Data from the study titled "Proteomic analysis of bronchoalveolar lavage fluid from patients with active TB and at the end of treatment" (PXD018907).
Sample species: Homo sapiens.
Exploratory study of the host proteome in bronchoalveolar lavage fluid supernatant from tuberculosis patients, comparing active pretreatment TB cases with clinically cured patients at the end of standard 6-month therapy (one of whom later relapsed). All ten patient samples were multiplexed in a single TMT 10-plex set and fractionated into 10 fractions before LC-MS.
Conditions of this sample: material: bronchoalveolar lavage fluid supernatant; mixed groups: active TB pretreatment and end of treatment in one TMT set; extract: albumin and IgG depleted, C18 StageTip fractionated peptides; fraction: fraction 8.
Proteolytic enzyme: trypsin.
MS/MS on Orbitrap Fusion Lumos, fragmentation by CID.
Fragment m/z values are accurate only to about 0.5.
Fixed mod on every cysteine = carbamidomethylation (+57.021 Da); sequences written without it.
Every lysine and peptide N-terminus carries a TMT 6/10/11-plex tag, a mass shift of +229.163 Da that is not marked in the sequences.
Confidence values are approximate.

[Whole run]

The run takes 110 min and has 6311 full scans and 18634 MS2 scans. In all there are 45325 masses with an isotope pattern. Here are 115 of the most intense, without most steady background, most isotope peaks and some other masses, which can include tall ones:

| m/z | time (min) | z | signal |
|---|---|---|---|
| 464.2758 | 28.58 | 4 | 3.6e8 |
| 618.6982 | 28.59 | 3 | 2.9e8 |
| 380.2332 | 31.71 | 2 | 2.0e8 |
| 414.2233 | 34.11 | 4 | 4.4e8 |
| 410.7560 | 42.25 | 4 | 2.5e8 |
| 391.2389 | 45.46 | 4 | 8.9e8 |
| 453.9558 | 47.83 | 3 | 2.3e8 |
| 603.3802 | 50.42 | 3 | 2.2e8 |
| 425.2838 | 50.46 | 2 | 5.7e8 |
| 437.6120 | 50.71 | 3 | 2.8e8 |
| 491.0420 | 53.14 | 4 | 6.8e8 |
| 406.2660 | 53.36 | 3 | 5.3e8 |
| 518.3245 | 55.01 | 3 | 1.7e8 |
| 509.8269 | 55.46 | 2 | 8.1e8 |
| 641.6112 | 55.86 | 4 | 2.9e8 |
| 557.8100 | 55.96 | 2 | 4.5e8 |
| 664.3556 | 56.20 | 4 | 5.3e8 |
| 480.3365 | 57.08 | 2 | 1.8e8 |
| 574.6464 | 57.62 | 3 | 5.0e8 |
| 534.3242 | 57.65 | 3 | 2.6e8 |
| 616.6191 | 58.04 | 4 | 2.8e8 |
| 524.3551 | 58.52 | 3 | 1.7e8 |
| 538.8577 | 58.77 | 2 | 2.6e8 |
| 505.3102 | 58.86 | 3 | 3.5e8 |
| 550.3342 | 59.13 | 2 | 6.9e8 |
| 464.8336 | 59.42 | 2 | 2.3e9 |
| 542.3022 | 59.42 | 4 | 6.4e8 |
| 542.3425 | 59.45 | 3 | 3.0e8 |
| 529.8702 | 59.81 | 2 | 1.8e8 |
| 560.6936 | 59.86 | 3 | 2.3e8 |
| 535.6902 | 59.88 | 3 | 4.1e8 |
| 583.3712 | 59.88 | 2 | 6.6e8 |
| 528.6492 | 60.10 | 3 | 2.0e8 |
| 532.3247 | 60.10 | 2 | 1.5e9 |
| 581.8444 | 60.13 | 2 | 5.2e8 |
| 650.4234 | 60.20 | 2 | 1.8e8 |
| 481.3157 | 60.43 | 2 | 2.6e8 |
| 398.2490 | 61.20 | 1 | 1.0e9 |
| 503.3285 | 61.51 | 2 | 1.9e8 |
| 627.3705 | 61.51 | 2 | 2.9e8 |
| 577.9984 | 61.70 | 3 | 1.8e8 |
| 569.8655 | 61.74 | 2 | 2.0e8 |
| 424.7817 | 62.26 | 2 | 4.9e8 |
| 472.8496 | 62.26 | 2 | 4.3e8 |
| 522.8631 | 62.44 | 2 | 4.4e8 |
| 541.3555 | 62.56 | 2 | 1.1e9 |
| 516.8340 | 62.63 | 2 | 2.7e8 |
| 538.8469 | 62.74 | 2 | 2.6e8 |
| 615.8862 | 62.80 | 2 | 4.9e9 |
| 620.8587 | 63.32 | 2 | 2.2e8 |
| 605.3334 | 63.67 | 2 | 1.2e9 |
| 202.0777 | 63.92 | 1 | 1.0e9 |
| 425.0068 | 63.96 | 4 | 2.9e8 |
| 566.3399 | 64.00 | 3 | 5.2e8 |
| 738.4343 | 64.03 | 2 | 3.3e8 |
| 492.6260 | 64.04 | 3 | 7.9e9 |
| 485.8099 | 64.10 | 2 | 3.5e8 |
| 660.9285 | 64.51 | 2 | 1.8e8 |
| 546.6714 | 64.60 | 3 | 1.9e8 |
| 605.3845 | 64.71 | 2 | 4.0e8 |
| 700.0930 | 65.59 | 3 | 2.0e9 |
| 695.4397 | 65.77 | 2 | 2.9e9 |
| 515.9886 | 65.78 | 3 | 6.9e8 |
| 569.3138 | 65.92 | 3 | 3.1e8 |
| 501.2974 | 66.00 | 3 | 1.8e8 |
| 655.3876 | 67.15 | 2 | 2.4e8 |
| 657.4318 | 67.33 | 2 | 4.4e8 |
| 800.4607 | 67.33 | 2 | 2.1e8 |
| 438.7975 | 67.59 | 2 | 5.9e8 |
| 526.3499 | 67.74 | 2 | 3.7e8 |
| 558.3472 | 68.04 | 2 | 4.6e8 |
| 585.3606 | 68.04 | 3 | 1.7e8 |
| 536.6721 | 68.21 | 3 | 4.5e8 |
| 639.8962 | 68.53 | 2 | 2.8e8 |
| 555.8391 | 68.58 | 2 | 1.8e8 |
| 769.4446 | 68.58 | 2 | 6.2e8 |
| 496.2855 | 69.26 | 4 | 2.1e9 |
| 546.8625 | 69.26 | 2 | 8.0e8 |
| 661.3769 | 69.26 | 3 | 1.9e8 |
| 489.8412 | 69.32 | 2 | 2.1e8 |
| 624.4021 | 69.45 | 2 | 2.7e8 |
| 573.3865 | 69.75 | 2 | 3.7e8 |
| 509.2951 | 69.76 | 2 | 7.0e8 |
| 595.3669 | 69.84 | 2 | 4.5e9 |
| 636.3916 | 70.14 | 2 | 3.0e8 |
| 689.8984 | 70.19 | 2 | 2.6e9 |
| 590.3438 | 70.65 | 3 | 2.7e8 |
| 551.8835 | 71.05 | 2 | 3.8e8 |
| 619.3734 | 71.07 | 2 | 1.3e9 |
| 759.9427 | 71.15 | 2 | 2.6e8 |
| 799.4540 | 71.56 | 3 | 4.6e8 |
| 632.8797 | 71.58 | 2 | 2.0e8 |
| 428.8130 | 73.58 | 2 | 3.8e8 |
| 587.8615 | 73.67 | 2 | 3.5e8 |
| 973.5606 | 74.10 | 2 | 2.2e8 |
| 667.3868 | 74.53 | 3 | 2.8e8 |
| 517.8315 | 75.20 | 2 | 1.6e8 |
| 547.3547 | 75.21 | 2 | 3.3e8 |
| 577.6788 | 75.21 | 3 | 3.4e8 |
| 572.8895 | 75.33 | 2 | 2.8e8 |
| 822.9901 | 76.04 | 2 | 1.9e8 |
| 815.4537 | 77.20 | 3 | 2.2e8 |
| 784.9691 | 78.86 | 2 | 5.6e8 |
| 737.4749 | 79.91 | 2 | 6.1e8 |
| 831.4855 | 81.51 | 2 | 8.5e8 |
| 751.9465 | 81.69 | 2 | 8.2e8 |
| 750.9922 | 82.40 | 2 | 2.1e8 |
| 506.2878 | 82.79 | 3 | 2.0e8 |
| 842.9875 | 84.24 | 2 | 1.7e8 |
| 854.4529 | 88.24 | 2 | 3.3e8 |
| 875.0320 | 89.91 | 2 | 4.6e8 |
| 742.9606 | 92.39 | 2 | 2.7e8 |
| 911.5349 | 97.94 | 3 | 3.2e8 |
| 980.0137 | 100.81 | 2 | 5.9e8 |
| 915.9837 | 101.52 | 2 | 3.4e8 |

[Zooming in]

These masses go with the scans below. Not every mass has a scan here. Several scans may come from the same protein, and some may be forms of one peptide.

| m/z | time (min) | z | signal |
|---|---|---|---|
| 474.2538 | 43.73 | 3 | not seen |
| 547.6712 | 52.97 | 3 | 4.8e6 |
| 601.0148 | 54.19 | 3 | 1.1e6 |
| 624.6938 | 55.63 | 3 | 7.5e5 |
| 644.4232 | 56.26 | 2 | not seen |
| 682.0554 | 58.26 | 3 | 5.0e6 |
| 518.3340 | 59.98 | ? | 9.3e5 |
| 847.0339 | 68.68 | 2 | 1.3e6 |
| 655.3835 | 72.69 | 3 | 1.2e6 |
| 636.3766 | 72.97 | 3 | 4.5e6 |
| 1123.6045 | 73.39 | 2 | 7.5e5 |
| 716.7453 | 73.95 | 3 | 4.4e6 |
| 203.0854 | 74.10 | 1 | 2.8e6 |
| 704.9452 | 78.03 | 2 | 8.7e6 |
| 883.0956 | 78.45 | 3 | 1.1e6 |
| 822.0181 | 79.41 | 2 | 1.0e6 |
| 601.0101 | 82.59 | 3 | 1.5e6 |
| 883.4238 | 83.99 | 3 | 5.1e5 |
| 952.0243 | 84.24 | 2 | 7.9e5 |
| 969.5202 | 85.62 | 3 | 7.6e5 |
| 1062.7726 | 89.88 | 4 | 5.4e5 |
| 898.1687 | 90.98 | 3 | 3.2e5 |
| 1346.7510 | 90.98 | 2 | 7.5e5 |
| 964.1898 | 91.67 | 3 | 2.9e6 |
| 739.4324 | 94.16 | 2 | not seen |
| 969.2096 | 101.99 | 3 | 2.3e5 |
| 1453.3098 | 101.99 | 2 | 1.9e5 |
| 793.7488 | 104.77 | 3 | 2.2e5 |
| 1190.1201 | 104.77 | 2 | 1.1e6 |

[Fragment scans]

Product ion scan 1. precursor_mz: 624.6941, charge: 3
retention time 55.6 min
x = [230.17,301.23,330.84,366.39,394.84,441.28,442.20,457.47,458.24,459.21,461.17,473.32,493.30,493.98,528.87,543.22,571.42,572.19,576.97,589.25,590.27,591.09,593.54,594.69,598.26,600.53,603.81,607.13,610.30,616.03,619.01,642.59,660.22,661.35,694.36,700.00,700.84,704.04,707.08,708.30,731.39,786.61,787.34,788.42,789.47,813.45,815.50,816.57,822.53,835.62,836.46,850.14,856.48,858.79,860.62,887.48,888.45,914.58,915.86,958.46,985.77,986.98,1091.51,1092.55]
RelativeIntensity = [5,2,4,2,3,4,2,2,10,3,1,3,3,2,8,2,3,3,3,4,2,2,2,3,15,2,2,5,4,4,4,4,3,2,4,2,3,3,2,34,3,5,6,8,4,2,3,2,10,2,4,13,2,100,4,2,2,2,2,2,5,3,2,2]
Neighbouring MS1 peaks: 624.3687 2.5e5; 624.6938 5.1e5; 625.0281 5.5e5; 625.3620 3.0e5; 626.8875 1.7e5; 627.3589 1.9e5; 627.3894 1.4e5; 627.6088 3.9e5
Interpretation: ACQAAGVAVKPWR
Certainty: secure, 99%
Protein: IgGFc-binding protein (FCGBP, Q9Y6R7)
Ion assignments: b10^2+ 708.30 | y9-NH3^2+ or y9-H2O^2+ 598.26 | y3 458.24 | b6 788.42 | y9^2+ 607.13 | y12^2+ 786.61 | y6 985.77 | b3 589.25 | b6 iso1 789.47 | y3-NH3 441.28 | y10^2+ 642.59 | b5 731.39 | b4 660.22 | y4 815.50 | y6^2+ 493.30 | y3 iso1 459.21 | b6^2+ 394.84 | b7 887.48 | y5 914.58 | b3 iso1 590.27 | y3-NH3 iso1 442.20 | b8 958.46 | b4 iso1 661.35

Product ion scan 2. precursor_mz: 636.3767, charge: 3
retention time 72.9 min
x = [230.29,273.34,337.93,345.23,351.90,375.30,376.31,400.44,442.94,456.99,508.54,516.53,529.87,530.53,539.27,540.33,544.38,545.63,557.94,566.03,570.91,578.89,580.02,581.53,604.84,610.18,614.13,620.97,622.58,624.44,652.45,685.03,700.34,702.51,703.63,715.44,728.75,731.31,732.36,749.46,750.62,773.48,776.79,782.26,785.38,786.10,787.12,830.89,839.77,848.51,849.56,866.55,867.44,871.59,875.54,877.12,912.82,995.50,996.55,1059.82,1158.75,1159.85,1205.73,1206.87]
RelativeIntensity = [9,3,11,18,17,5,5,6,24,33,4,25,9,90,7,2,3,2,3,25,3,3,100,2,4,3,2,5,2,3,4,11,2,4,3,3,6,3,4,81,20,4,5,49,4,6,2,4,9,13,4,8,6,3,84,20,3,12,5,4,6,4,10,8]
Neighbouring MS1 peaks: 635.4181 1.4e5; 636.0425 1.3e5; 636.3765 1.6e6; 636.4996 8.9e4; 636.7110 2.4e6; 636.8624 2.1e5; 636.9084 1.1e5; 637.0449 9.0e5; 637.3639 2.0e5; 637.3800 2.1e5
Interpretation: DKPIFVPLSNYR
Certainty: secure, 99%
Protein: Napsin-A (NAPSA, O96009)
Ion assignments: b6^2+ 580.02 | b5^2+ 530.53 | y6 749.46 | y11^2+ 782.26 | b4^2+ 456.99 | y6 iso1 750.62 | b1 345.23 | b2^2+ 351.90 | y7 848.51 | y8 995.50 | b8^2+ 685.03 | y10 1205.73 | y10 iso1 1206.87 | y4 539.27 | b6 1158.75 | y8 iso1 996.55 | y6^2+ 375.30 | b5 1059.82 | y5 652.45 | y6-NH3 732.36 | b2 702.51 | y7 iso1 849.56 | b6 iso1 1159.85 | y4 iso1 540.33

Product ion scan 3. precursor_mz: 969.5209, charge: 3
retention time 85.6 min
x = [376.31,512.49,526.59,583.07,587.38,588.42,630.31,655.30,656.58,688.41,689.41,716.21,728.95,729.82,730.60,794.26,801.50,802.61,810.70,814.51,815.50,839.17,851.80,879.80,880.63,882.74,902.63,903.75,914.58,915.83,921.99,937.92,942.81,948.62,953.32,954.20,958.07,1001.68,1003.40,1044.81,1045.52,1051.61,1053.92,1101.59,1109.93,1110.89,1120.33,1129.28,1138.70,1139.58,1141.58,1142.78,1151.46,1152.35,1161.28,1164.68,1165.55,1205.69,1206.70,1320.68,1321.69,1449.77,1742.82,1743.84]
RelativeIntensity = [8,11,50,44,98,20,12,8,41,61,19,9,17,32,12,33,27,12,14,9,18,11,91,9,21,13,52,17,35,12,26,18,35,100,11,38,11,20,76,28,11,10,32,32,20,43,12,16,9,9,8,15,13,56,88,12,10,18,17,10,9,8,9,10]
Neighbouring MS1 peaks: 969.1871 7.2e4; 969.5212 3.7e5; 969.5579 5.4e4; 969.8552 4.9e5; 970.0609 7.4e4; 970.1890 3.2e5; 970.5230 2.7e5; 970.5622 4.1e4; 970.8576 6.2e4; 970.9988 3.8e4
Interpretation: TEAVGQVHIFFQDGM[Oxidation]VTLTPNK
Certainty: secure, 99%
Protein: IgGFc-binding protein (FCGBP, Q9Y6R7)
Ion assignments: y3 587.38 | b13^2+ 851.80 | b16^2+ 1003.40 | y4 688.41 | y6 902.63 | b8^2+ 526.59 | b9^2+ 583.07 | y17^2+ 1110.89 | b10^2+ 656.58 | b7 914.58 | b12^2+ 794.26 | b11^2+ 729.82 | b17^2+ 1053.92 | y5 801.50 | y7 1001.68 | y3 iso1 588.42 | y4 iso1 689.41 | y9 1205.69 | b6 815.50 | y6 iso1 903.75 | y9 iso1 1206.70 | b9 1164.68 | y5 iso1 802.61 | b4 630.31 | b15^2+ 953.32 | y10 1320.68 | y13 iso1 1743.84 | b8 1051.61 | b9 iso1 1165.55 | y10 iso1 1321.69 | y13 1742.82 | b14^2+ 879.80 | y1 376.31

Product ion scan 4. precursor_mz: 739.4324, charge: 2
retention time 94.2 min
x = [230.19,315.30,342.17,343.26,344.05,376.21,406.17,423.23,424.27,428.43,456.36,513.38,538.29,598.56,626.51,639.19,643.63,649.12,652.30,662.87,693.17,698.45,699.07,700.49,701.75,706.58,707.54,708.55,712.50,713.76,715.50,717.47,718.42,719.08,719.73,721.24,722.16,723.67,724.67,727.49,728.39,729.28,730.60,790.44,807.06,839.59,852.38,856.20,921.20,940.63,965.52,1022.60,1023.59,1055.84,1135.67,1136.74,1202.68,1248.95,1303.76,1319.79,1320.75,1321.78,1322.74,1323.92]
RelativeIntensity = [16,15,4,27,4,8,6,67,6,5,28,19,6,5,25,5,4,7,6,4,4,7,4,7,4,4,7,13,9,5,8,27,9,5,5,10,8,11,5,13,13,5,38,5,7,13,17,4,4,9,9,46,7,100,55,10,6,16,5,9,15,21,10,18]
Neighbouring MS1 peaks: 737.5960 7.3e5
Interpretation: LLGINVTDFTR
Certainty: secure, 99%
Protein: Myosin-9 (MYH9, P35579)
Ion assignments: b8 1055.84 | y3 423.23 | y10 1135.67 | y9 1022.60 | parent-H2O^2+ 730.60 | b2 456.36 | b1 343.26 | b4 626.51 | b3 513.38 | y7 852.38 | a1 315.30 | b6 839.59 | y10 iso1 1136.74 | y8 965.52 | b7 940.63 | a5 712.50 | y9 iso1 1023.59 | b9 1202.68 | y4 538.29 | y3-NH3 406.17 | y3 iso1 424.27 | b10 1303.76 | a2 428.43 | a4 598.56

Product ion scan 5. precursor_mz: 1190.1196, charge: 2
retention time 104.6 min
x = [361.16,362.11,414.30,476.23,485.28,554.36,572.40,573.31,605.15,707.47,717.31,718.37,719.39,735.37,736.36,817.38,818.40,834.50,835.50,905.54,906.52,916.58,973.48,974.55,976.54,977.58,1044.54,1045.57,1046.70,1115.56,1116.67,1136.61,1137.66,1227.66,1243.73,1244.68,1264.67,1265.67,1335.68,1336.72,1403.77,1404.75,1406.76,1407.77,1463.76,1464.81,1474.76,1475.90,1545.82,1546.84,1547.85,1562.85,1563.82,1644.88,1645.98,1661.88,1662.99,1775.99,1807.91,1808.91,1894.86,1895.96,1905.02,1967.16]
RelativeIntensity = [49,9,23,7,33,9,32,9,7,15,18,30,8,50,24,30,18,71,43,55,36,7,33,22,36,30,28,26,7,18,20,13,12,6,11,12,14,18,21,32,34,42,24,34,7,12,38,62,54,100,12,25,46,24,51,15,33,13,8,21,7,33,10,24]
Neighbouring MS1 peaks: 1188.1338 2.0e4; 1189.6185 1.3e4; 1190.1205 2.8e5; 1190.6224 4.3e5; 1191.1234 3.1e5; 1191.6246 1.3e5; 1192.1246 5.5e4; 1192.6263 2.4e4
Interpretation: ALASYVAACQAAGVVIEDWR
Certainty: secure, 99%
Protein: IgGFc-binding protein (FCGBP, Q9Y6R7)
Ion assignments: b6 834.50 | b7 905.54 | y14 1545.82 | b5 735.37 | y2 361.16 | b6 iso1 835.50 | y13 1474.76 | b7 iso1 906.52 | b8 976.54 | y12 1403.77 | b3 485.28 | y8 973.48 | b4 572.40 | y6 817.38 | y5 718.37 | y9 1044.54 | b14 1562.85 | b12 1406.76 | y15 or b15-NH3 1644.88 | b5 iso1 736.36 | b2 414.30 | y8 iso1 974.55 | b11 1335.68 | b5-H2O 717.31 | y10 1115.56 | y6 iso1 818.40 | b15 1661.88 | a5 707.47 | b10 1264.67 | b9 1136.61 | y11 1243.73 | b4 iso1 573.31 | b4-H2O 554.36 | y2 iso1 362.11 | y16 1807.91 | y5 iso1 719.39 | b13 1463.76 | y7 916.58 | y3 476.23 | y17 1894.86 | y4 605.15

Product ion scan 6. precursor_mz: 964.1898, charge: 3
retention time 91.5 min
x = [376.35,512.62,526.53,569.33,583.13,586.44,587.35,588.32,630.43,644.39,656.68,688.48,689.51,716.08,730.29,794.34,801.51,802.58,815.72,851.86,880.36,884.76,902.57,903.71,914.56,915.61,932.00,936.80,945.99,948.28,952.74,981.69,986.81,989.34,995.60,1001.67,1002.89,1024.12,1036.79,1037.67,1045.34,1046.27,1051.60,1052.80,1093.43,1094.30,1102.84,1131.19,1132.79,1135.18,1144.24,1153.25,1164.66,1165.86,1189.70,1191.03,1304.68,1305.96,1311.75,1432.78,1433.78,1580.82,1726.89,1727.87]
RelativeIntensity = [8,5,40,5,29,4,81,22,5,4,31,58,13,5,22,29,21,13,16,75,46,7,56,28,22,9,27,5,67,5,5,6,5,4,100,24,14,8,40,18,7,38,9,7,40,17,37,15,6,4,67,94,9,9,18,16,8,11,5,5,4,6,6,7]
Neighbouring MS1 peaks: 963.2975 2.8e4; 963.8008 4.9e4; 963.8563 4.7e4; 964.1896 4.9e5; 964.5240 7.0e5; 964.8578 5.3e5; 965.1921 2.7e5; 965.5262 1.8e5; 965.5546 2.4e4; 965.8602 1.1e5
Against scan 3, the neutral mass is about 15.99 Da lighter. The peaks in common include that scan's b12^2+, b13^2+, y1, y3, y4, y5, y6 and y7. Moved by the same mass, divided by the ion's charge: that scan's y9 to 1189.70, y10 to 1304.68, y13 to 1726.89, y17^2+ to 1102.84.
Interpretation: TEAVGQVHIFFQDGMVTLTPNK
Certainty: secure, 99%
Protein: IgGFc-binding protein (FCGBP, Q9Y6R7)
Ion assignments: y3 587.35 | b13^2+ 851.86 | y4 688.48 | y6 902.57 | b14^2+ 880.36 | b8^2+ 526.53 | b17-H2O^2+ 1036.79 | y17^2+ 1102.84 | b10^2+ 656.68 | b12^2+ 794.34 | b9^2+ 583.13 | y6 iso1 903.71 | y7 1001.67 | b7 914.56 | y3 iso1 588.32 | b11^2+ 730.29 | y5 801.51 | y9 1189.70 | y18^2+ 1131.19 | y4 iso1 689.51 | y5 iso1 802.58 | b9 1164.66 | b7 iso1 915.61 | b8 1051.60 | y10 1304.68 | y1 376.35 | y13 iso1 1727.87 | b8 iso1 1052.80 | y8 1132.79 | y13 1726.89 | y11 1432.78 | b4 630.43 | b10 1311.75 | y3-H2O 569.33 | y15^2+ 989.34 | y11 iso1 1433.78

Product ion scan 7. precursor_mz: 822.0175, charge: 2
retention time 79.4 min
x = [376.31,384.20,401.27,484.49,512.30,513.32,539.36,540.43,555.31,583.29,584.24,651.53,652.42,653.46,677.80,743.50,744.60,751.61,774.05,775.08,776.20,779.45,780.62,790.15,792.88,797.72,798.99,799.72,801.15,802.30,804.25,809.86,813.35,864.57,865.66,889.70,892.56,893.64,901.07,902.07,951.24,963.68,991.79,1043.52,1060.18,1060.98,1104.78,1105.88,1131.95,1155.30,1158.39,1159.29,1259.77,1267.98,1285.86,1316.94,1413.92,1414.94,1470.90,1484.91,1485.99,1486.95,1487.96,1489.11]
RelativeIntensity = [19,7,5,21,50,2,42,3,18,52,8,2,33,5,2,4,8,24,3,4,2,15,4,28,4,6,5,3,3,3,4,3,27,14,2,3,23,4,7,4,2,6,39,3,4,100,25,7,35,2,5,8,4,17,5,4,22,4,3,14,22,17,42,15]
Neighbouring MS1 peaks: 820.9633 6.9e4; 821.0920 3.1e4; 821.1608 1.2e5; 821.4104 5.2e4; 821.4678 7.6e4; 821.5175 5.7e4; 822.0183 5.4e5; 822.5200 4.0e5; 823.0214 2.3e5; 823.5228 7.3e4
Interpretation: PGQAPVLVIYK
Certainty: secure, 99%
Protein: Immunoglobulin lambda variable 3-25 (IGLV3-25, P01717) (or a close relative)
Ion assignments: b4 583.29 | b3 512.30 | y2 539.36 | b8 991.79 | y8 1131.95 | y3 652.42 | parent-H2O^2+ 813.35 | b9 1104.78 | y4 751.61 | b7 892.56 | y1 376.31 | a4 555.31 | b10 1267.98 | b6 779.45 | y5 864.57 | b4 iso1 584.24 | b9 iso1 1105.88 | b2 384.20 | y3 iso1 653.46 | y10 1316.94 | b7 iso1 893.64 | b6 iso1 780.62 | y9 1259.77 | y2 iso1 540.43 | y5 iso1 865.66 | b3 iso1 513.32

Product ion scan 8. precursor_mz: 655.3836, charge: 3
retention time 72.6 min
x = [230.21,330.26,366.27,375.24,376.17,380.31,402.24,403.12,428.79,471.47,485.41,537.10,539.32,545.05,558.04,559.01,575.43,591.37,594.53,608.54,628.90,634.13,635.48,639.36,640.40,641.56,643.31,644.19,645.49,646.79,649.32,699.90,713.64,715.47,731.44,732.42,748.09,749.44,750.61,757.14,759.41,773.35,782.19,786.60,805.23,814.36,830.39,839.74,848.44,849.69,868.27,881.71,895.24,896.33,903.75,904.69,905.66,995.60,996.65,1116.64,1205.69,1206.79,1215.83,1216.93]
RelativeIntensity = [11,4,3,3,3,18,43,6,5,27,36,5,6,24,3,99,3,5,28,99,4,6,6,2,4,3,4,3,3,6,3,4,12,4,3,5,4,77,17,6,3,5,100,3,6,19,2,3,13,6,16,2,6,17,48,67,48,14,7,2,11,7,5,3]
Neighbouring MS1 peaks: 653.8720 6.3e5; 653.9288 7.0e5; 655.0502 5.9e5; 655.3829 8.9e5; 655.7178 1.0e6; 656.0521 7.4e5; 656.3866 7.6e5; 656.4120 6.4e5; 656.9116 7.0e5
Relative to scan 2, this peptide measures about 57.02 Da heavier. Shared peaks include that scan's y4, y6, y6^2+, y7, y8, y10 and y11^2+. Shifted by that mass, divided by the ion's charge: that scan's b1 to 402.24 (b2 here), b2 to 759.41 (b3 here), b2^2+ to 380.31 (b3^2+ here), b4^2+ to 485.41 (b5^2+ here), b5 to 1116.64 (b6 here).
Interpretation: GDKPIFVPLSNYR
Certainty: secure, 99%
Protein: Napsin-A (NAPSA, O96009)
Ion assignments: y11^2+ 782.19 | b7^2+ 608.54 | b6^2+ 559.01 | y6 749.44 | b2 402.24 | b5^2+ 485.41 | y10-H2O^2+ 594.53 | b11^2+ 814.36 | b3^2+ 380.31 | y6 iso1 750.61 | y8 995.60 | y7 848.44 | b9^2+ 713.64 | y10 1205.69 | y8 iso1 996.65 | y10 iso1 1206.79 | b10^2+ 757.14 | b2 iso1 403.12 | y4 539.32 | b4^2+ 428.79 | b7 1215.83 | y6-NH3 732.42 | y6^2+ 375.24 | b7 iso1 1216.93 | y12^2+ 839.74 | b3 759.41 | b6 1116.64

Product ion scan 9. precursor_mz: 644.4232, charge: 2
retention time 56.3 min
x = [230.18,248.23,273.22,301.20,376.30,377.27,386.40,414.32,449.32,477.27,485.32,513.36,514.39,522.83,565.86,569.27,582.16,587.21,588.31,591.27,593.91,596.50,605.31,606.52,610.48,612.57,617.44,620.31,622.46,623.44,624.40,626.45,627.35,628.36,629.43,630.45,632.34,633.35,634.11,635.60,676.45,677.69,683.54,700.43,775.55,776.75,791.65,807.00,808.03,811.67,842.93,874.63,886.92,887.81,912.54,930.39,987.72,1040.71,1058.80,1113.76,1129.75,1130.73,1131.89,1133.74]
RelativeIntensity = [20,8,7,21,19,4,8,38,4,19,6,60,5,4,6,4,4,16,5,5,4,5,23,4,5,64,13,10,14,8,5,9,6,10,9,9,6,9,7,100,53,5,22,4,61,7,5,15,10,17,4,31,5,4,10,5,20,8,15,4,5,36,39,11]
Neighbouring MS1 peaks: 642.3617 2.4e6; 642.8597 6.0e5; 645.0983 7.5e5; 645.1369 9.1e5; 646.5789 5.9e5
Interpretation: ALVVAQTK
Certainty: secure, 99%
Protein: IgGFc-binding protein (FCGBP, Q9Y6R7)
Ion assignments: parent-H2O^2+ 635.60 | b4 612.57 | y5 775.55 | b3 513.36 | y4 676.45 | b2 414.32 | y6 874.63 | y3 605.31 | b5 683.54 | b1 301.20 | y7 987.72 | y1 376.30 | y2 477.27 | b6 811.67 | b7 912.54 | a2 386.40 | a1 273.22 | b3 iso1 514.39 | y1 iso1 377.27

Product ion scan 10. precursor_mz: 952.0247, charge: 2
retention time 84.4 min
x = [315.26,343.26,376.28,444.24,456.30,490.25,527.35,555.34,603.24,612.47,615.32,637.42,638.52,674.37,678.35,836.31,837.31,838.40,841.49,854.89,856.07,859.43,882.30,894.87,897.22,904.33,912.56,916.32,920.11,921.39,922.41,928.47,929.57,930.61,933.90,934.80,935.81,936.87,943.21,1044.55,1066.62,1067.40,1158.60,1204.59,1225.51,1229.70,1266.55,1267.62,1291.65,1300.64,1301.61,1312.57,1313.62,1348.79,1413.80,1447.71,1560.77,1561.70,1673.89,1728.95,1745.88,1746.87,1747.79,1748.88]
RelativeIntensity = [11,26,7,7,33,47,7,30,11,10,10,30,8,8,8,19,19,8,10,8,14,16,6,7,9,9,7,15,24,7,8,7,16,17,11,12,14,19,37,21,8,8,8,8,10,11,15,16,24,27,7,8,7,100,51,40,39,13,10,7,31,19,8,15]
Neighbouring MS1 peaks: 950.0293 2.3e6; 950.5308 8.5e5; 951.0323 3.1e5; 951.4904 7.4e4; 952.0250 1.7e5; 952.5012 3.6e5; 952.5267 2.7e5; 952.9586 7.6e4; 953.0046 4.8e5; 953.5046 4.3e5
Interpretation: LLVGSCGQNAALPAFR
Certainty: secure, 99%
Protein: IgGFc-binding protein (FCGBP, Q9Y6R7)
Ion assignments: y13 1348.79 | b12 1413.80 | y4 490.25 | y14 1447.71 | y15 1560.77 | parent-H2O^2+ 943.21 | b2 456.30 | b3 555.34 | y12-H2O^2+ 637.42 | b11 1300.64 | b1 343.26 | y12 1291.65 | y10 or b8 1044.55 | b6 or y8 859.43 | y15 iso1 1561.70 | y5 603.24 | a1 315.26 | b10 1229.70 | b4 612.47 | b6-H2O 841.49 | y11 1204.59 | b9 1158.60 | y6 674.37 | y3-NH3 376.28 | b15 1728.95 | b11 iso1 1301.61 | a3 527.35

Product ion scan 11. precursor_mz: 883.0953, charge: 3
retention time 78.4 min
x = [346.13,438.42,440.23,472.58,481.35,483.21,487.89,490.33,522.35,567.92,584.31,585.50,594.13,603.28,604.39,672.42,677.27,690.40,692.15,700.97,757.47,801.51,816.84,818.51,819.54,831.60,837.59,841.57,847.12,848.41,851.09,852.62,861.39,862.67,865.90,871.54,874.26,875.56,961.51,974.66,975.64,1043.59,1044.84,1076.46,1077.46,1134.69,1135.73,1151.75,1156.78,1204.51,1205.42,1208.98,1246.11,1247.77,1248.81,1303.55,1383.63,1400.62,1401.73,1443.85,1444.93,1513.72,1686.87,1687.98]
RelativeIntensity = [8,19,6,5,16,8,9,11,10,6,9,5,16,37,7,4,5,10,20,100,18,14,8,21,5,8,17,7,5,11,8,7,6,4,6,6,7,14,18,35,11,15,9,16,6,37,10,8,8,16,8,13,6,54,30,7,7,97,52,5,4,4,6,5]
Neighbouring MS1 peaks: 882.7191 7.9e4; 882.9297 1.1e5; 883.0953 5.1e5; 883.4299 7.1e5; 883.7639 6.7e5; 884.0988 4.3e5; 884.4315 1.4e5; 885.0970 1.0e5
Interpretation: FLLSQGVCIPVQDCGCTHNGR
Certainty: secure, 99%
Protein: IgGFc-binding protein (FCGBP, Q9Y6R7)
Ion assignments: y12^2+ 700.97 | y12 1400.62 | b9 1247.77 | y12 iso1 1401.73 | b8 1134.69 | b7 974.66 | b9 iso1 1248.81 | b5 818.51 | b6^2+ 438.42 | y8 961.51 | y13^2+ 757.47 | y14^2+ 837.59 | y9 1076.46 | y8^2+ 481.35 | y10 1204.51 | b5-NH3 or y7 801.51 | b6 875.56 | b19^2+ 1208.98 | b2 490.33 | b7 iso1 975.64 | b8 iso1 1135.73 | b4 690.40 | b7^2+ 487.89 | y5 584.31 | y3 346.13 | b18^2+ 1151.75 | y10 iso1 1205.42 | y4 483.21 | y12-NH3 1383.63 | y11 1303.55 | y9 iso1 1077.46 | b13 1686.87 | b13 iso1 1687.98 | b5 iso1 819.54 | b11 1443.85 | y13 1513.72 | b11 iso1 1444.93 | b4-H2O 672.42

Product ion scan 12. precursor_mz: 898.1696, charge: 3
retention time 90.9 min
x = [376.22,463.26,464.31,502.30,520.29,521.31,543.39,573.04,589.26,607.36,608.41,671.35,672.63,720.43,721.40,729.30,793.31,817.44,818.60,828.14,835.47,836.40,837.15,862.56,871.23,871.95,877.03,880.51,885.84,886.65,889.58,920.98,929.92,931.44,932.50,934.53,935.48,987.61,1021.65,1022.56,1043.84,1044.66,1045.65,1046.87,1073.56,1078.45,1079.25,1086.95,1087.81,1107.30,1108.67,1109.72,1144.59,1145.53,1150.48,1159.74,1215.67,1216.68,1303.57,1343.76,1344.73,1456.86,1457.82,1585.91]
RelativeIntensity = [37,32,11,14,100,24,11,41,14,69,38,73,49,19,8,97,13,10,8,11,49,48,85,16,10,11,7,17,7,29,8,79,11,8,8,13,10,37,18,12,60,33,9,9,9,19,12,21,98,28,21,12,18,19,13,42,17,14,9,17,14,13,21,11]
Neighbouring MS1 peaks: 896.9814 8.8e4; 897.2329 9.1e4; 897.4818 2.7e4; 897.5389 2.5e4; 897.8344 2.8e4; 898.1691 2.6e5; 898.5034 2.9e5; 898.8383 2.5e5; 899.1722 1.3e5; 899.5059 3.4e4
Interpretation: VTLQPYNVAQLQSSVDLSGSK
Certainty: secure, 99%
Protein: IgGFc-binding protein (FCGBP, Q9Y6R7)
Ion assignments: y3 520.29 | b11^2+ 729.30 | b4 671.35 | y4 607.36 | b17^2+ 1043.84 | b10^2+ 672.63 | y6 835.47 | b8^2+ 573.04 | y1 376.22 | y2 463.26 | y3 iso1 521.31 | y9 1108.67 | b18^2+ 1086.95 | y5 720.43 | y8 1021.65 | b8 1144.59 | b10 1343.76 | b9 1215.67 | y4-H2O 589.26 | b9 iso1 1216.68 | b10 iso1 1344.73 | y3-H2O 502.30 | b12^2+ 793.31 | b11 1456.86 | y7 934.53 | y9 iso1 1109.72 | y8 iso1 1022.56 | b15^2+ 929.92 | b3 543.39 | y2 iso1 464.31 | y7 iso1 935.48 | y6-H2O 817.44 | b6 931.44 | y5 iso1 721.40

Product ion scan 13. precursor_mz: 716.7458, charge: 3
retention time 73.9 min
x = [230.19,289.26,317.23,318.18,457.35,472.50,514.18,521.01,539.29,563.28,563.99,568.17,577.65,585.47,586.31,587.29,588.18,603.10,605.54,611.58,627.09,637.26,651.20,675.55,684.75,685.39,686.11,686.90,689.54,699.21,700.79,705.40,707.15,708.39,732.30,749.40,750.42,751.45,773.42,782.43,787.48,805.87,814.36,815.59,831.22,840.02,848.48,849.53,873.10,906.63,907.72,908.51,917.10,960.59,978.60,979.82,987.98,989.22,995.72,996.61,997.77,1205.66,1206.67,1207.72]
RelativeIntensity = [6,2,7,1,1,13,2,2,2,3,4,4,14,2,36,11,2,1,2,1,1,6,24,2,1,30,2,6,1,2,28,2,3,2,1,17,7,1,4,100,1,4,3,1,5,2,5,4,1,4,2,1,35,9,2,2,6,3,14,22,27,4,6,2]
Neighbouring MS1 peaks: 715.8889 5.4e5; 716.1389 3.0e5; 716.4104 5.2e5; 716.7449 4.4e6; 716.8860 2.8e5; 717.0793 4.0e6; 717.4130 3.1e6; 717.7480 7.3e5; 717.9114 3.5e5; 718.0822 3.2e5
Against scan 8, this peptide measures about 184.09 Da heavier. The peaks in common include scan 8's y6, y7, y8, y10 and y11^2+. Shifted by that mass, divided by the ion's charge: that scan's b2 to 586.31 (b4 here), b3^2+ to 472.50 (b5^2+ here), b5^2+ to 577.65 (b7^2+ here), b6^2+ to 651.20 (b8^2+ here), b7^2+ to 700.79 (b9^2+ here).
Interpretation: SPGDKPIFVPLSNYR
Certainty: secure, 99%
Protein: Napsin-A (NAPSA, O96009)
Ion assignments: y11^2+ 782.43 | b4 586.31 | b9^2+ 700.79 | b8^2+ 651.20 | y6 749.40 | y8 995.72 | b7^2+ 577.65 | b5^2+ 472.50 | b4 iso1 587.29 | y6 iso1 750.42 | b1 317.23 | y7 848.48 | y10 1205.66 | a1 289.26

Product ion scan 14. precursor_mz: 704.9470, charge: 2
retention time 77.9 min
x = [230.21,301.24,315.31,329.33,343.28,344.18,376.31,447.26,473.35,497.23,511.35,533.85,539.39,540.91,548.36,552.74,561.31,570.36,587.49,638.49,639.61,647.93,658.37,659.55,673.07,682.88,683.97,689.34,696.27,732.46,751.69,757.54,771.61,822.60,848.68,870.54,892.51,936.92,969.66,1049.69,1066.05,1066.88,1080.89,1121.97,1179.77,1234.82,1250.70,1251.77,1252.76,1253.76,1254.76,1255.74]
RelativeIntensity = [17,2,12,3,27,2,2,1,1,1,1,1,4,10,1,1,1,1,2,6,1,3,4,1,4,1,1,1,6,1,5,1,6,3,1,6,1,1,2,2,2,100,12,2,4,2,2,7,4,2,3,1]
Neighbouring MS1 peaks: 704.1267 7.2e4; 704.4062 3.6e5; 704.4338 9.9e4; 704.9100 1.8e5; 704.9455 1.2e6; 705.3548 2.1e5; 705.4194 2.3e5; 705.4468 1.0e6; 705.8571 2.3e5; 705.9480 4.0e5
Interpretation: LPVVLANGQIR
Certainty: secure, 99%
Protein: IgGFc-binding protein (FCGBP, Q9Y6R7)
Ion assignments: y10 1066.88 | b1 343.28 | a1 315.31 | y7 771.61 | b4 638.49 | y8 870.54 | b5 751.69 | y6 658.37 | b3 539.39 | b6 822.60 | y5 587.49 | y10-NH3 1049.69 | b10 1234.82 | y6 iso1 659.55 | y4 473.35 | b4 iso1 639.61

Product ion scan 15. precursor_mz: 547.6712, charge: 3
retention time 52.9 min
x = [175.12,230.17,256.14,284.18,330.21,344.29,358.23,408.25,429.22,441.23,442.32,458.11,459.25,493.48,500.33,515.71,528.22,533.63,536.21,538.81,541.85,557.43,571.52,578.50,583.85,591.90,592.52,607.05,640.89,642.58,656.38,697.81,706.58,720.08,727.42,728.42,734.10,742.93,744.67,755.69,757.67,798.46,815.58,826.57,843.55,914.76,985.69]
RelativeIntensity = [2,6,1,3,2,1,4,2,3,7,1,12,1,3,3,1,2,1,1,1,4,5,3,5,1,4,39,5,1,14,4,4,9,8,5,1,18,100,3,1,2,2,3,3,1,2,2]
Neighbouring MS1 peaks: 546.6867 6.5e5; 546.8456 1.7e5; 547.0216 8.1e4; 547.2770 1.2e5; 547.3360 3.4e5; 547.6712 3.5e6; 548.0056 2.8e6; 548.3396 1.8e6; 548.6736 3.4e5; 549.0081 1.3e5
Relative to scan 1, this peptide measures about 231.07 Da lighter. The peaks in common include scan 1's y4, y6, y6^2+, y9^2+ and y10^2+. Shifted by that mass: that scan's b3 to 358.23 (b1 here), b4 to 429.22 (b2 here), b5 to 500.33 (b3 here), b6 to 557.43 (b4 here), b7 to 656.38 (b5 here).
Interpretation: QAAGVAVKPWR
Certainty: secure, 99%
Protein: IgGFc-binding protein (FCGBP, Q9Y6R7)
Ion assignments: b8^2+ 592.52 | b10^2+ 734.10 | y10^2+ 642.58 | y3 or y5^2+ 458.11 | y3-NH3 441.23 | y9^2+ 607.05 | b4 557.43 | b6 727.42 | b1 358.23 | b5 656.38 | parent-H2O^3+ 541.85 | y6^2+ 493.48 | y8^2+ 571.52 | b3 500.33 | b2 429.22 | y4 815.58 | b7 826.57 | y6 985.69 | y1 175.12 | y3-NH3 iso1 442.32 | b6 iso1 728.42

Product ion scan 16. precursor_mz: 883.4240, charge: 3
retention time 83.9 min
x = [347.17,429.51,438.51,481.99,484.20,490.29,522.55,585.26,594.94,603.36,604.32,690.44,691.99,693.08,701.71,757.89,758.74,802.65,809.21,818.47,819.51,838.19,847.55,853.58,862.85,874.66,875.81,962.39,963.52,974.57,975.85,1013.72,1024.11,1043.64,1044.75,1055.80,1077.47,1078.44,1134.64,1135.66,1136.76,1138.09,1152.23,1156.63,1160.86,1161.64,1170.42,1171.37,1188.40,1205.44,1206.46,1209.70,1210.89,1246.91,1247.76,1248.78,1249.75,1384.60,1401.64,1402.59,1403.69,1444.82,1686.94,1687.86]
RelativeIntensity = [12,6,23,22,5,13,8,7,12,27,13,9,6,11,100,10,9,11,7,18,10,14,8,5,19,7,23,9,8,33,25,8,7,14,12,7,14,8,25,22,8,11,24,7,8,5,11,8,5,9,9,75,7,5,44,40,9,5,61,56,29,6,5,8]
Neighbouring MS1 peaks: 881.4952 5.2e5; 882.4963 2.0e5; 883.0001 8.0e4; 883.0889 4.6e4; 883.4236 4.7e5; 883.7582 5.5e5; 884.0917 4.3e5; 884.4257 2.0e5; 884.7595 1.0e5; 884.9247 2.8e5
Compared with scan 11, the neutral mass is about 0.99 Da heavier. Shared peaks include that scan's b4, b5, b6^2+, b7, b8, b9, b13 and y13^2+.
Interpretation: FLLSQGVCIPVQDCGCTHN[Deamidated]GR
Certainty: probable, 90%
Protein: IgGFc-binding protein (FCGBP, Q9Y6R7)
Ion assignments: y12^2+ 701.71 | y12 1401.64 | y12 iso1 1402.59 | b9 1247.76 | b9 iso1 1248.78 | b7 974.57 | y10^2+ or b3 603.36 | b8 1134.64 | b6^2+ 438.51 | b8 iso1 1135.66 | y8^2+ 481.99 | b5 818.47 | y9 1077.47 | y14^2+ 838.19 | b2 490.29 | y3 347.17 | y13^2+ 757.89 | b5 iso1 819.51 | b4 690.44 | y10 1205.44 | y8 962.39 | y9 iso1 1078.44 | a6 847.55 | y5 585.26 | y12-NH3 1384.60 | b13 1686.94 | y10-NH3 1188.40 | y4 484.20

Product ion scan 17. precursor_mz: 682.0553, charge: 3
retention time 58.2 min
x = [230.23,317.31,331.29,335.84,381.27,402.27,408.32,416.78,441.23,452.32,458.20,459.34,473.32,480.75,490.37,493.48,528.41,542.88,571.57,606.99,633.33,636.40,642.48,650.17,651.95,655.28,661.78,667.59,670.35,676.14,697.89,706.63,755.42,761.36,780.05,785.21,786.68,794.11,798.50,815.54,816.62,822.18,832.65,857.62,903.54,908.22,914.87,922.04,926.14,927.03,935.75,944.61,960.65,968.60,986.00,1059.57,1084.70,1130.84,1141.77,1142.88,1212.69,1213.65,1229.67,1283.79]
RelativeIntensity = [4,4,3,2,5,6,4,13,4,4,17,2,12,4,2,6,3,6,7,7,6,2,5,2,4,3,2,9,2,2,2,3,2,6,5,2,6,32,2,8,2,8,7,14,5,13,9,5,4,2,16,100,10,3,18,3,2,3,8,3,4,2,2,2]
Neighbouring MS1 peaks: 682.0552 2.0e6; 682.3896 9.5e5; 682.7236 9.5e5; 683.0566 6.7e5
Relative to scan 1, this peptide measures about 172.08 Da heavier. Shared peaks include scan 1's y3, y4, y6^2+, y10^2+ and y12^2+. Shifted by that mass, divided by the ion's charge: scan 1's b3 to 761.36 (b5 here), b5 to 903.54 (b7 here), b6 to 960.65 (b8 here), b6^2+ to 480.75 (b8^2+ here), b7 to 1059.57 (b9 here).
Interpretation: TAACQAAGVAVKPWR
Certainty: secure, 99%
Protein: IgGFc-binding protein (FCGBP, Q9Y6R7)
Ion assignments: b12^2+ 794.11 | y3 458.20 | b14^2+ 935.75 | y14^2+ 857.62 | b6^2+ 416.78 | b3 473.32 | b8 960.65 | y13^2+ 822.18 | y8 1141.77 | y4 815.54 | y8^2+ 571.57 | y7^2+ 542.88 | y6^2+ 493.48 | y12^2+ 786.68 | b5 761.36 | b4 633.33 | b2 402.27 | b7 903.54 | y10^2+ 642.48 | b7^2+ 452.32 | b8^2+ 480.75 | y3-NH3 441.23 | y4^2+ 408.32 | y11^2+ 706.63 | y8 iso1 1142.88 | b1 331.29 | b9 1059.57 | y6-NH3 968.60 | y4-NH3 798.50 | y7 1084.70 | y4 iso1 816.62 | y10 1283.79 | b11 1229.67 | y3 iso1 459.34

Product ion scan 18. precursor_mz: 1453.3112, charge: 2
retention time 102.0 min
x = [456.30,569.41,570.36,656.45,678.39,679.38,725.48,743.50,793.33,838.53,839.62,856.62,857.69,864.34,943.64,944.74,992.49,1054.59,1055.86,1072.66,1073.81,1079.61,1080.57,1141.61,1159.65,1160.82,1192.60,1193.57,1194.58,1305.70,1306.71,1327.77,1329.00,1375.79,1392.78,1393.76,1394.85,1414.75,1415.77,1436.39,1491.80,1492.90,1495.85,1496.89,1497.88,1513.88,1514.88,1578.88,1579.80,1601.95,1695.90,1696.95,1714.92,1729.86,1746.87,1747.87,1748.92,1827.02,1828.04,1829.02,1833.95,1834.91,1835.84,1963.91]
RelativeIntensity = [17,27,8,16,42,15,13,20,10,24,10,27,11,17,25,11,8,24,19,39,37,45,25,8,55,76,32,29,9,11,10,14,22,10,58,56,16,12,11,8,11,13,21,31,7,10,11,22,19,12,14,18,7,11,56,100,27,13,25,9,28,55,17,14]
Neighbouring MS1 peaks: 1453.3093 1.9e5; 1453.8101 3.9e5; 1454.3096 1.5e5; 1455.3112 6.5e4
Interpretation: LLISSLSESPASVSILSQADNTSK
Certainty: secure, 99%
Protein: IgGFc-binding protein (FCGBP, Q9Y6R7)
Ion assignments: y11 1392.78 | y11 iso1 1393.76 | y15 1746.87 | b9 1159.65 | y8 1079.61 | y4 678.39 | b8 1072.66 | y9 1192.60 | y9 iso1 1193.57 | y16 1833.95 | b3 569.41 | b6 856.62 | b7 943.64 | y8 iso1 1080.57 | b8-H2O 1054.59 | b6-H2O 838.53 | y13 1578.88 | b13-H2O 1495.85 | b5 743.50 | y13 iso1 1579.80 | y6 864.34 | b2 456.30 | b4 656.45 | y4 iso1 679.38 | b11 1327.77 | b15-H2O 1695.90 | b16 1827.02 | b5-H2O 725.48 | b12 1414.75 | b6 iso1 857.69 | b13 iso1 1514.88 | b7 iso1 944.74 | y10 1305.70 | b12 iso1 1415.77 | y12 1491.80 | y15-NH3 1729.86 | y11-NH3 1375.79 | b6-H2O iso1 839.62 | b13 1513.88 | y10 iso1 1306.71 | y5 793.33 | b3 iso1 570.36 | b9-H2O 1141.61 | y7 992.49

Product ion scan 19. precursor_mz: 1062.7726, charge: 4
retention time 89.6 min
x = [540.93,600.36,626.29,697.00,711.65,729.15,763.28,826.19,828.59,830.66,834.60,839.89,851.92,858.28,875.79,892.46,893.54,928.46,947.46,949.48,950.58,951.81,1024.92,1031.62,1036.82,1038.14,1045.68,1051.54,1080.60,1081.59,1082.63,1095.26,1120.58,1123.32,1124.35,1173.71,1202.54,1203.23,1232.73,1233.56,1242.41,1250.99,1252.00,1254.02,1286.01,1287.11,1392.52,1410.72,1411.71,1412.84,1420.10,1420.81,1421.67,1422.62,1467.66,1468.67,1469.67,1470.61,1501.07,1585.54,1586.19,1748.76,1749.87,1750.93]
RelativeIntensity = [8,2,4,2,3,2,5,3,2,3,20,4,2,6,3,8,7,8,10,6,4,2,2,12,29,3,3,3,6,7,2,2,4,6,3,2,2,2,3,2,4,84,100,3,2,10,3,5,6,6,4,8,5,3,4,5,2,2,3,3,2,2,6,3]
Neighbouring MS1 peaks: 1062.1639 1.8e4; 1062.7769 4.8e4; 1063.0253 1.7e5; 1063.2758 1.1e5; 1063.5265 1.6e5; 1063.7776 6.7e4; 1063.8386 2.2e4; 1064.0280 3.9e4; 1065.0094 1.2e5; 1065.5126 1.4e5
Interpretation: LEQYEGPGFCGPLAPGTGGPFTTCHAHVPPESFFK
Certainty: probable, 90%
Protein: IgGFc-binding protein (FCGBP, Q9Y6R7)
Ion assignments: y21^2+ 1250.99 | b5 892.46 | y7^2+ 540.93 | b6 949.48 | y7 1080.60 | b11 1467.66 | b6 iso1 950.58 | b3 600.36 | b14 1748.76 | y19^2+ 1173.71

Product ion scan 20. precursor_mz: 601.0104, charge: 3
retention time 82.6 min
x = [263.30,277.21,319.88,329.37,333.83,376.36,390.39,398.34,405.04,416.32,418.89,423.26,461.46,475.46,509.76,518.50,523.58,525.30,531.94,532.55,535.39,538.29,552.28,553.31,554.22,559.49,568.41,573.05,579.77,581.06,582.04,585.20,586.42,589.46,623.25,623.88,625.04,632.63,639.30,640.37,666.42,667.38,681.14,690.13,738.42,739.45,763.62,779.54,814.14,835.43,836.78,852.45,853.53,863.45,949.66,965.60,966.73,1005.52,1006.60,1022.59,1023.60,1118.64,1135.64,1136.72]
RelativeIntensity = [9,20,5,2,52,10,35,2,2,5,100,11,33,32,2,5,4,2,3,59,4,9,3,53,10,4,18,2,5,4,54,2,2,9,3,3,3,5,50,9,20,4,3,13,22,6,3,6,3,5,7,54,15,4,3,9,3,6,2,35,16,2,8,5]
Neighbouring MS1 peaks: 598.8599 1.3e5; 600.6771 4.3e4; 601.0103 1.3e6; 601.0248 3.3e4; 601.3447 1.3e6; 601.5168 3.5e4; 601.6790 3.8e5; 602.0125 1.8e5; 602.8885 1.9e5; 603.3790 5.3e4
Against scan 4, the neutral mass is about 323.16 Da heavier. Shared peaks include scan 4's y3, y4, y7, y8, y9 and y10. Shifted by that mass: that scan's b1 to 666.42 (b4 here), b2 to 779.54 (b5 here), b4 to 949.66 (b7 here).
Interpretation: VSHLLGINVTDFTR
Certainty: secure, 99%
Protein: Myosin-9 (MYH9, P35579)
Ion assignments: b6^2+ 418.89 | b8^2+ 532.55 | b9^2+ 582.04 | y7 852.45 | b3 553.31 | b4^2+ 333.83 | y5 639.30 | y9 1022.59 | b5^2+ 390.39 | b7^2+ 475.46 | y6 738.42 | b3^2+ 277.21 | b4 666.42 | y10^2+ 568.41 | y9 iso1 1023.60 | y7 iso1 853.53 | b11^2+ 690.13 | y3 423.26 | b3 iso1 554.22 | y4 538.29 | y5 iso1 640.37 | y8 965.60 | y10 1135.64 | b5 779.54 | y6 iso1 739.45 | y9-NH3 1005.52 | y10 iso1 1136.72 | b2 416.32 | y7-NH3 835.43 | b10^2+ 632.63 | b4 iso1 667.38 | b3-H2O 535.39 | y11^2+ 625.04 | b7 949.66 | b13^2+ 814.14 | y8 iso1 966.73 | b12^2+ 763.62 | a3 525.30 | y9-NH3 iso1 1006.60 | y10-NH3 1118.64 | b2-H2O 398.34 | b1 329.37

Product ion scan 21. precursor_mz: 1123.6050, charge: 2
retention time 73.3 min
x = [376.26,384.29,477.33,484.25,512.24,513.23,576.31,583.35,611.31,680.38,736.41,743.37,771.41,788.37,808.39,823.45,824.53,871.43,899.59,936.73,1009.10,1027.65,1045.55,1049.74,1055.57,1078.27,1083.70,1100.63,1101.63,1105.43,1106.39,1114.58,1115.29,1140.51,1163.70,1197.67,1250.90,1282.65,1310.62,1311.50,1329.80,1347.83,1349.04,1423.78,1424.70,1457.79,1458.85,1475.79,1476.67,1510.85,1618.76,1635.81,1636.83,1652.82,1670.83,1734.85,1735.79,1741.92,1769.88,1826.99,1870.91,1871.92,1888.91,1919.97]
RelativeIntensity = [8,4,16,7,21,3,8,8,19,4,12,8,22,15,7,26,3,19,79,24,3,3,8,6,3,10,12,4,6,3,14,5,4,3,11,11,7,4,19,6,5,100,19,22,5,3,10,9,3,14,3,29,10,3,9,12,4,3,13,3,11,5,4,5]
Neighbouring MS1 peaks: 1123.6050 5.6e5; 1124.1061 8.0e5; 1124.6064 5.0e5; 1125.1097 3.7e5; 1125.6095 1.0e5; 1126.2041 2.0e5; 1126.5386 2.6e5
Interpretation: PGQVCQPSGGILSCVTK
Certainty: secure, 99%
Protein: IgGFc-binding protein (FCGBP, Q9Y6R7)
Ion assignments: y11 1347.83 | b6 899.59 | y13 1635.81 | y5 823.45 | y6 936.73 | b12 1423.78 | b5 771.41 | b3 512.24 | b4 611.31 | b11 1310.62 | a6 871.43 | y2 477.33 | y8 1106.39 | b13 1510.85 | b15 1769.88 | y4 736.41 | y14 1734.85 | b8 1083.70 | b16 1870.91 | y9 1163.70 | b10 1197.67 | y13 iso1 1636.83 | y12-NH3 1458.85 | y12 1475.79 | b14 1670.83 | y1 376.26 | a4 583.35 | y3 576.31 | a5 743.37 | a3 484.25 | y7 1049.74 | b11 iso1 1311.50 | b12 iso1 1424.70 | parent-H2O^2+ 1114.58 | b16 iso1 1871.92 | y11-H2O 1329.80 | y16 1919.97 | a11 1282.65 | b2 384.29 | y14 iso1 1735.79 | b9 1140.51 | y13-NH3 1618.76 | a15 1741.92 | y12 iso1 1476.67 | y12-H2O 1457.79 | b14-H2O 1652.82 | y5 iso1 824.53 | a8 1055.57 | b3 iso1 513.23

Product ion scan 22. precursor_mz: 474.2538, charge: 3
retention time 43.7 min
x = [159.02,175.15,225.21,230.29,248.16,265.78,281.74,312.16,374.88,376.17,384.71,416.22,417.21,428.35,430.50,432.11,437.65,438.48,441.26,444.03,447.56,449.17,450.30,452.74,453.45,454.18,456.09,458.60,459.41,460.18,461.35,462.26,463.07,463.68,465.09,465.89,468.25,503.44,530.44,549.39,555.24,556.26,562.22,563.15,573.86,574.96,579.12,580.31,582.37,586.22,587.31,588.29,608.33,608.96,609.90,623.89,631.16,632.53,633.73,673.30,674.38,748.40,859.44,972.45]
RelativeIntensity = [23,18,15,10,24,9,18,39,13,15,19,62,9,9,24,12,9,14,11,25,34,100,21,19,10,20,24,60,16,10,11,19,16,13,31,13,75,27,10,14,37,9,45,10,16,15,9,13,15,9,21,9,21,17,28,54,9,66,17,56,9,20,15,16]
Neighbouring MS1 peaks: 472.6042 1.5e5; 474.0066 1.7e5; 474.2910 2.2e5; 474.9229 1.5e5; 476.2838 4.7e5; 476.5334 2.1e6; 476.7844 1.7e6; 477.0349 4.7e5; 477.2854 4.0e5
Interpretation: SVPCWLHHR
Certainty: secure, 99%
Protein: Napsin-A (NAPSA, O96009)
Ion assignments: y3 449.17 | parent-H2O^3+ 468.25 | b2 416.22 | b4 673.30 | b8^2+ 623.89 | y4 562.22 | y2 312.16 | b7^2+ 555.24 | y7^2+ 503.44 | imm(W) 159.02 | y3 iso1 450.30 | y5 748.40 | y1 175.15 | y4^2+ 281.74 | b6 972.45 | b5 859.44 | y3^2+ 225.21 | y5^2+ 374.88 | y4 iso1 563.15 | b2 iso1 417.21 | b4 iso1 674.38

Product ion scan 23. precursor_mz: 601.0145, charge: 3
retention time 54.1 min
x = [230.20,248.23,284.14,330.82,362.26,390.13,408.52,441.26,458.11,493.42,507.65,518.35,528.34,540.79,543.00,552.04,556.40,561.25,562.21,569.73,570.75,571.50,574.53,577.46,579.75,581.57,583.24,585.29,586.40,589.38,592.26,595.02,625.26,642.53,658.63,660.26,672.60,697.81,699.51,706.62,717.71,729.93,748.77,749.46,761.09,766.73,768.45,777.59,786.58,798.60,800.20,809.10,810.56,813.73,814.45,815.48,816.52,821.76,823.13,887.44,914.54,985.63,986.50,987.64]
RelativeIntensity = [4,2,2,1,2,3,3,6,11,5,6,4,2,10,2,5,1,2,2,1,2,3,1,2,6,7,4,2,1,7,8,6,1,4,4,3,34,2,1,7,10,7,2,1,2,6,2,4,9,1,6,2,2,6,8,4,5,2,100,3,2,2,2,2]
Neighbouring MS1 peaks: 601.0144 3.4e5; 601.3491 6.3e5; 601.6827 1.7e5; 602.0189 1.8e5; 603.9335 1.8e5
Against scan 1, the neutral mass is about 71.04 Da lighter. Shared peaks include that scan's y6 and y6^2+. Moved by the same mass: that scan's b3 to 518.35 (b2 here), b4 to 589.38 (b3 here), b5 to 660.26 (b4 here), b6 to 717.71 (b5 here), b7 to 816.52 (b6 here).
Interpretation: CQAAGVAVKPWR
Certainty: secure, 99%
Protein: IgGFc-binding protein (FCGBP, Q9Y6R7)
Ion assignments: b9^2+ 672.60 | y5^2+ or y3 458.11 | b5 717.71 | b11^2+ 814.45 | y11^2+ 706.62 | b3 589.38 | y3-NH3 441.26 | b6 816.52 | y6^2+ 493.42 | b2 518.35 | b7 887.44 | b4 660.26 | b1 390.13 | y6 985.63 | y7^2+ 543.00

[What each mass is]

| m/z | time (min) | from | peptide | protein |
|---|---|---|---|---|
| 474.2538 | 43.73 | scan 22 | SVPCWLHHR | NAPSA |
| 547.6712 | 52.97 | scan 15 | QAAGVAVKPWR | FCGBP |
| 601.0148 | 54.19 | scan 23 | CQAAGVAVKPWR | FCGBP |
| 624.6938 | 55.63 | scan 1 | ACQAAGVAVKPWR | FCGBP |
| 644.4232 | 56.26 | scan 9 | ALVVAQTK | FCGBP |
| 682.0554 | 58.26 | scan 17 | TAACQAAGVAVKPWR | FCGBP |
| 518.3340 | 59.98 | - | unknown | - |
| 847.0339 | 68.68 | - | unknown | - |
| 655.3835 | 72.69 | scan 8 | GDKPIFVPLSNYR | NAPSA |
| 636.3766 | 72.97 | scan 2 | DKPIFVPLSNYR | NAPSA |
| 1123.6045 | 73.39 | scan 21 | PGQVCQPSGGILSCVTK | FCGBP |
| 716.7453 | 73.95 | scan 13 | SPGDKPIFVPLSNYR | NAPSA |
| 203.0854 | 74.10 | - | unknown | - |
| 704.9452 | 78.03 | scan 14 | LPVVLANGQIR | FCGBP |
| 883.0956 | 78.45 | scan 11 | FLLSQGVCIPVQDCGCTHNGR | FCGBP |
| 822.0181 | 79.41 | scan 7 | PGQAPVLVIYK | IGLV3-25 (or a close relative) |
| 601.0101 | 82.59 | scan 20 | VSHLLGINVTDFTR | MYH9 |
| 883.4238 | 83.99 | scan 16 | FLLSQGVCIPVQDCGCTHN[Deamidated]GR | FCGBP |
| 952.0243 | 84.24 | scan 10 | LLVGSCGQNAALPAFR | FCGBP |
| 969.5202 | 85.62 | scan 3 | TEAVGQVHIFFQDGM[Oxidation]VTLTPNK | FCGBP |
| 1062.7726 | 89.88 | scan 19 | LEQYEGPGFCGPLAPGTGGPFTTCHAHVPPESFFK | FCGBP |
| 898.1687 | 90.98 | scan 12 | VTLQPYNVAQLQSSVDLSGSK | FCGBP |
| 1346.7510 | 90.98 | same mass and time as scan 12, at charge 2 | VTLQPYNVAQLQSSVDLSGSK | FCGBP |
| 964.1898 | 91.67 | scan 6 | TEAVGQVHIFFQDGMVTLTPNK | FCGBP |
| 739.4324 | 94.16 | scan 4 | LLGINVTDFTR | MYH9 |
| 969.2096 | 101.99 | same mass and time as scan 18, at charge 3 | LLISSLSESPASVSILSQADNTSK | FCGBP |
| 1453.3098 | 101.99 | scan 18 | LLISSLSESPASVSILSQADNTSK | FCGBP |
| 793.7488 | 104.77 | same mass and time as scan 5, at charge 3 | ALASYVAACQAAGVVIEDWR | FCGBP |
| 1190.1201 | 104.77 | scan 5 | ALASYVAACQAAGVVIEDWR | FCGBP |

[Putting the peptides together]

- Scans 1, 3, 5, 6, 9, 10, 11, 12, 14, 15, 16, 17, 18, 19, 21 and 23: 14 peptides of IgGFc-binding protein (FCGBP, Q9Y6R7). These scans cover residues 55-78, 193-213, 358-365, 889-904, 1338-1348, 1626-1642, 1869-1903, 1922-1941, 5098-5112, 5161-5181 and 5288-5309 of its 5405 residues.
- Scans 2, 8, 13 and 22: 4 peptides of Napsin-A (NAPSA, O96009). These scans cover residues 60-74 and 113-121 of its 420 residues.
- Scans 4 and 20: 2 peptides of Myosin-9 (MYH9, P35579). These scans cover residues 374-387 of its 1960 residues.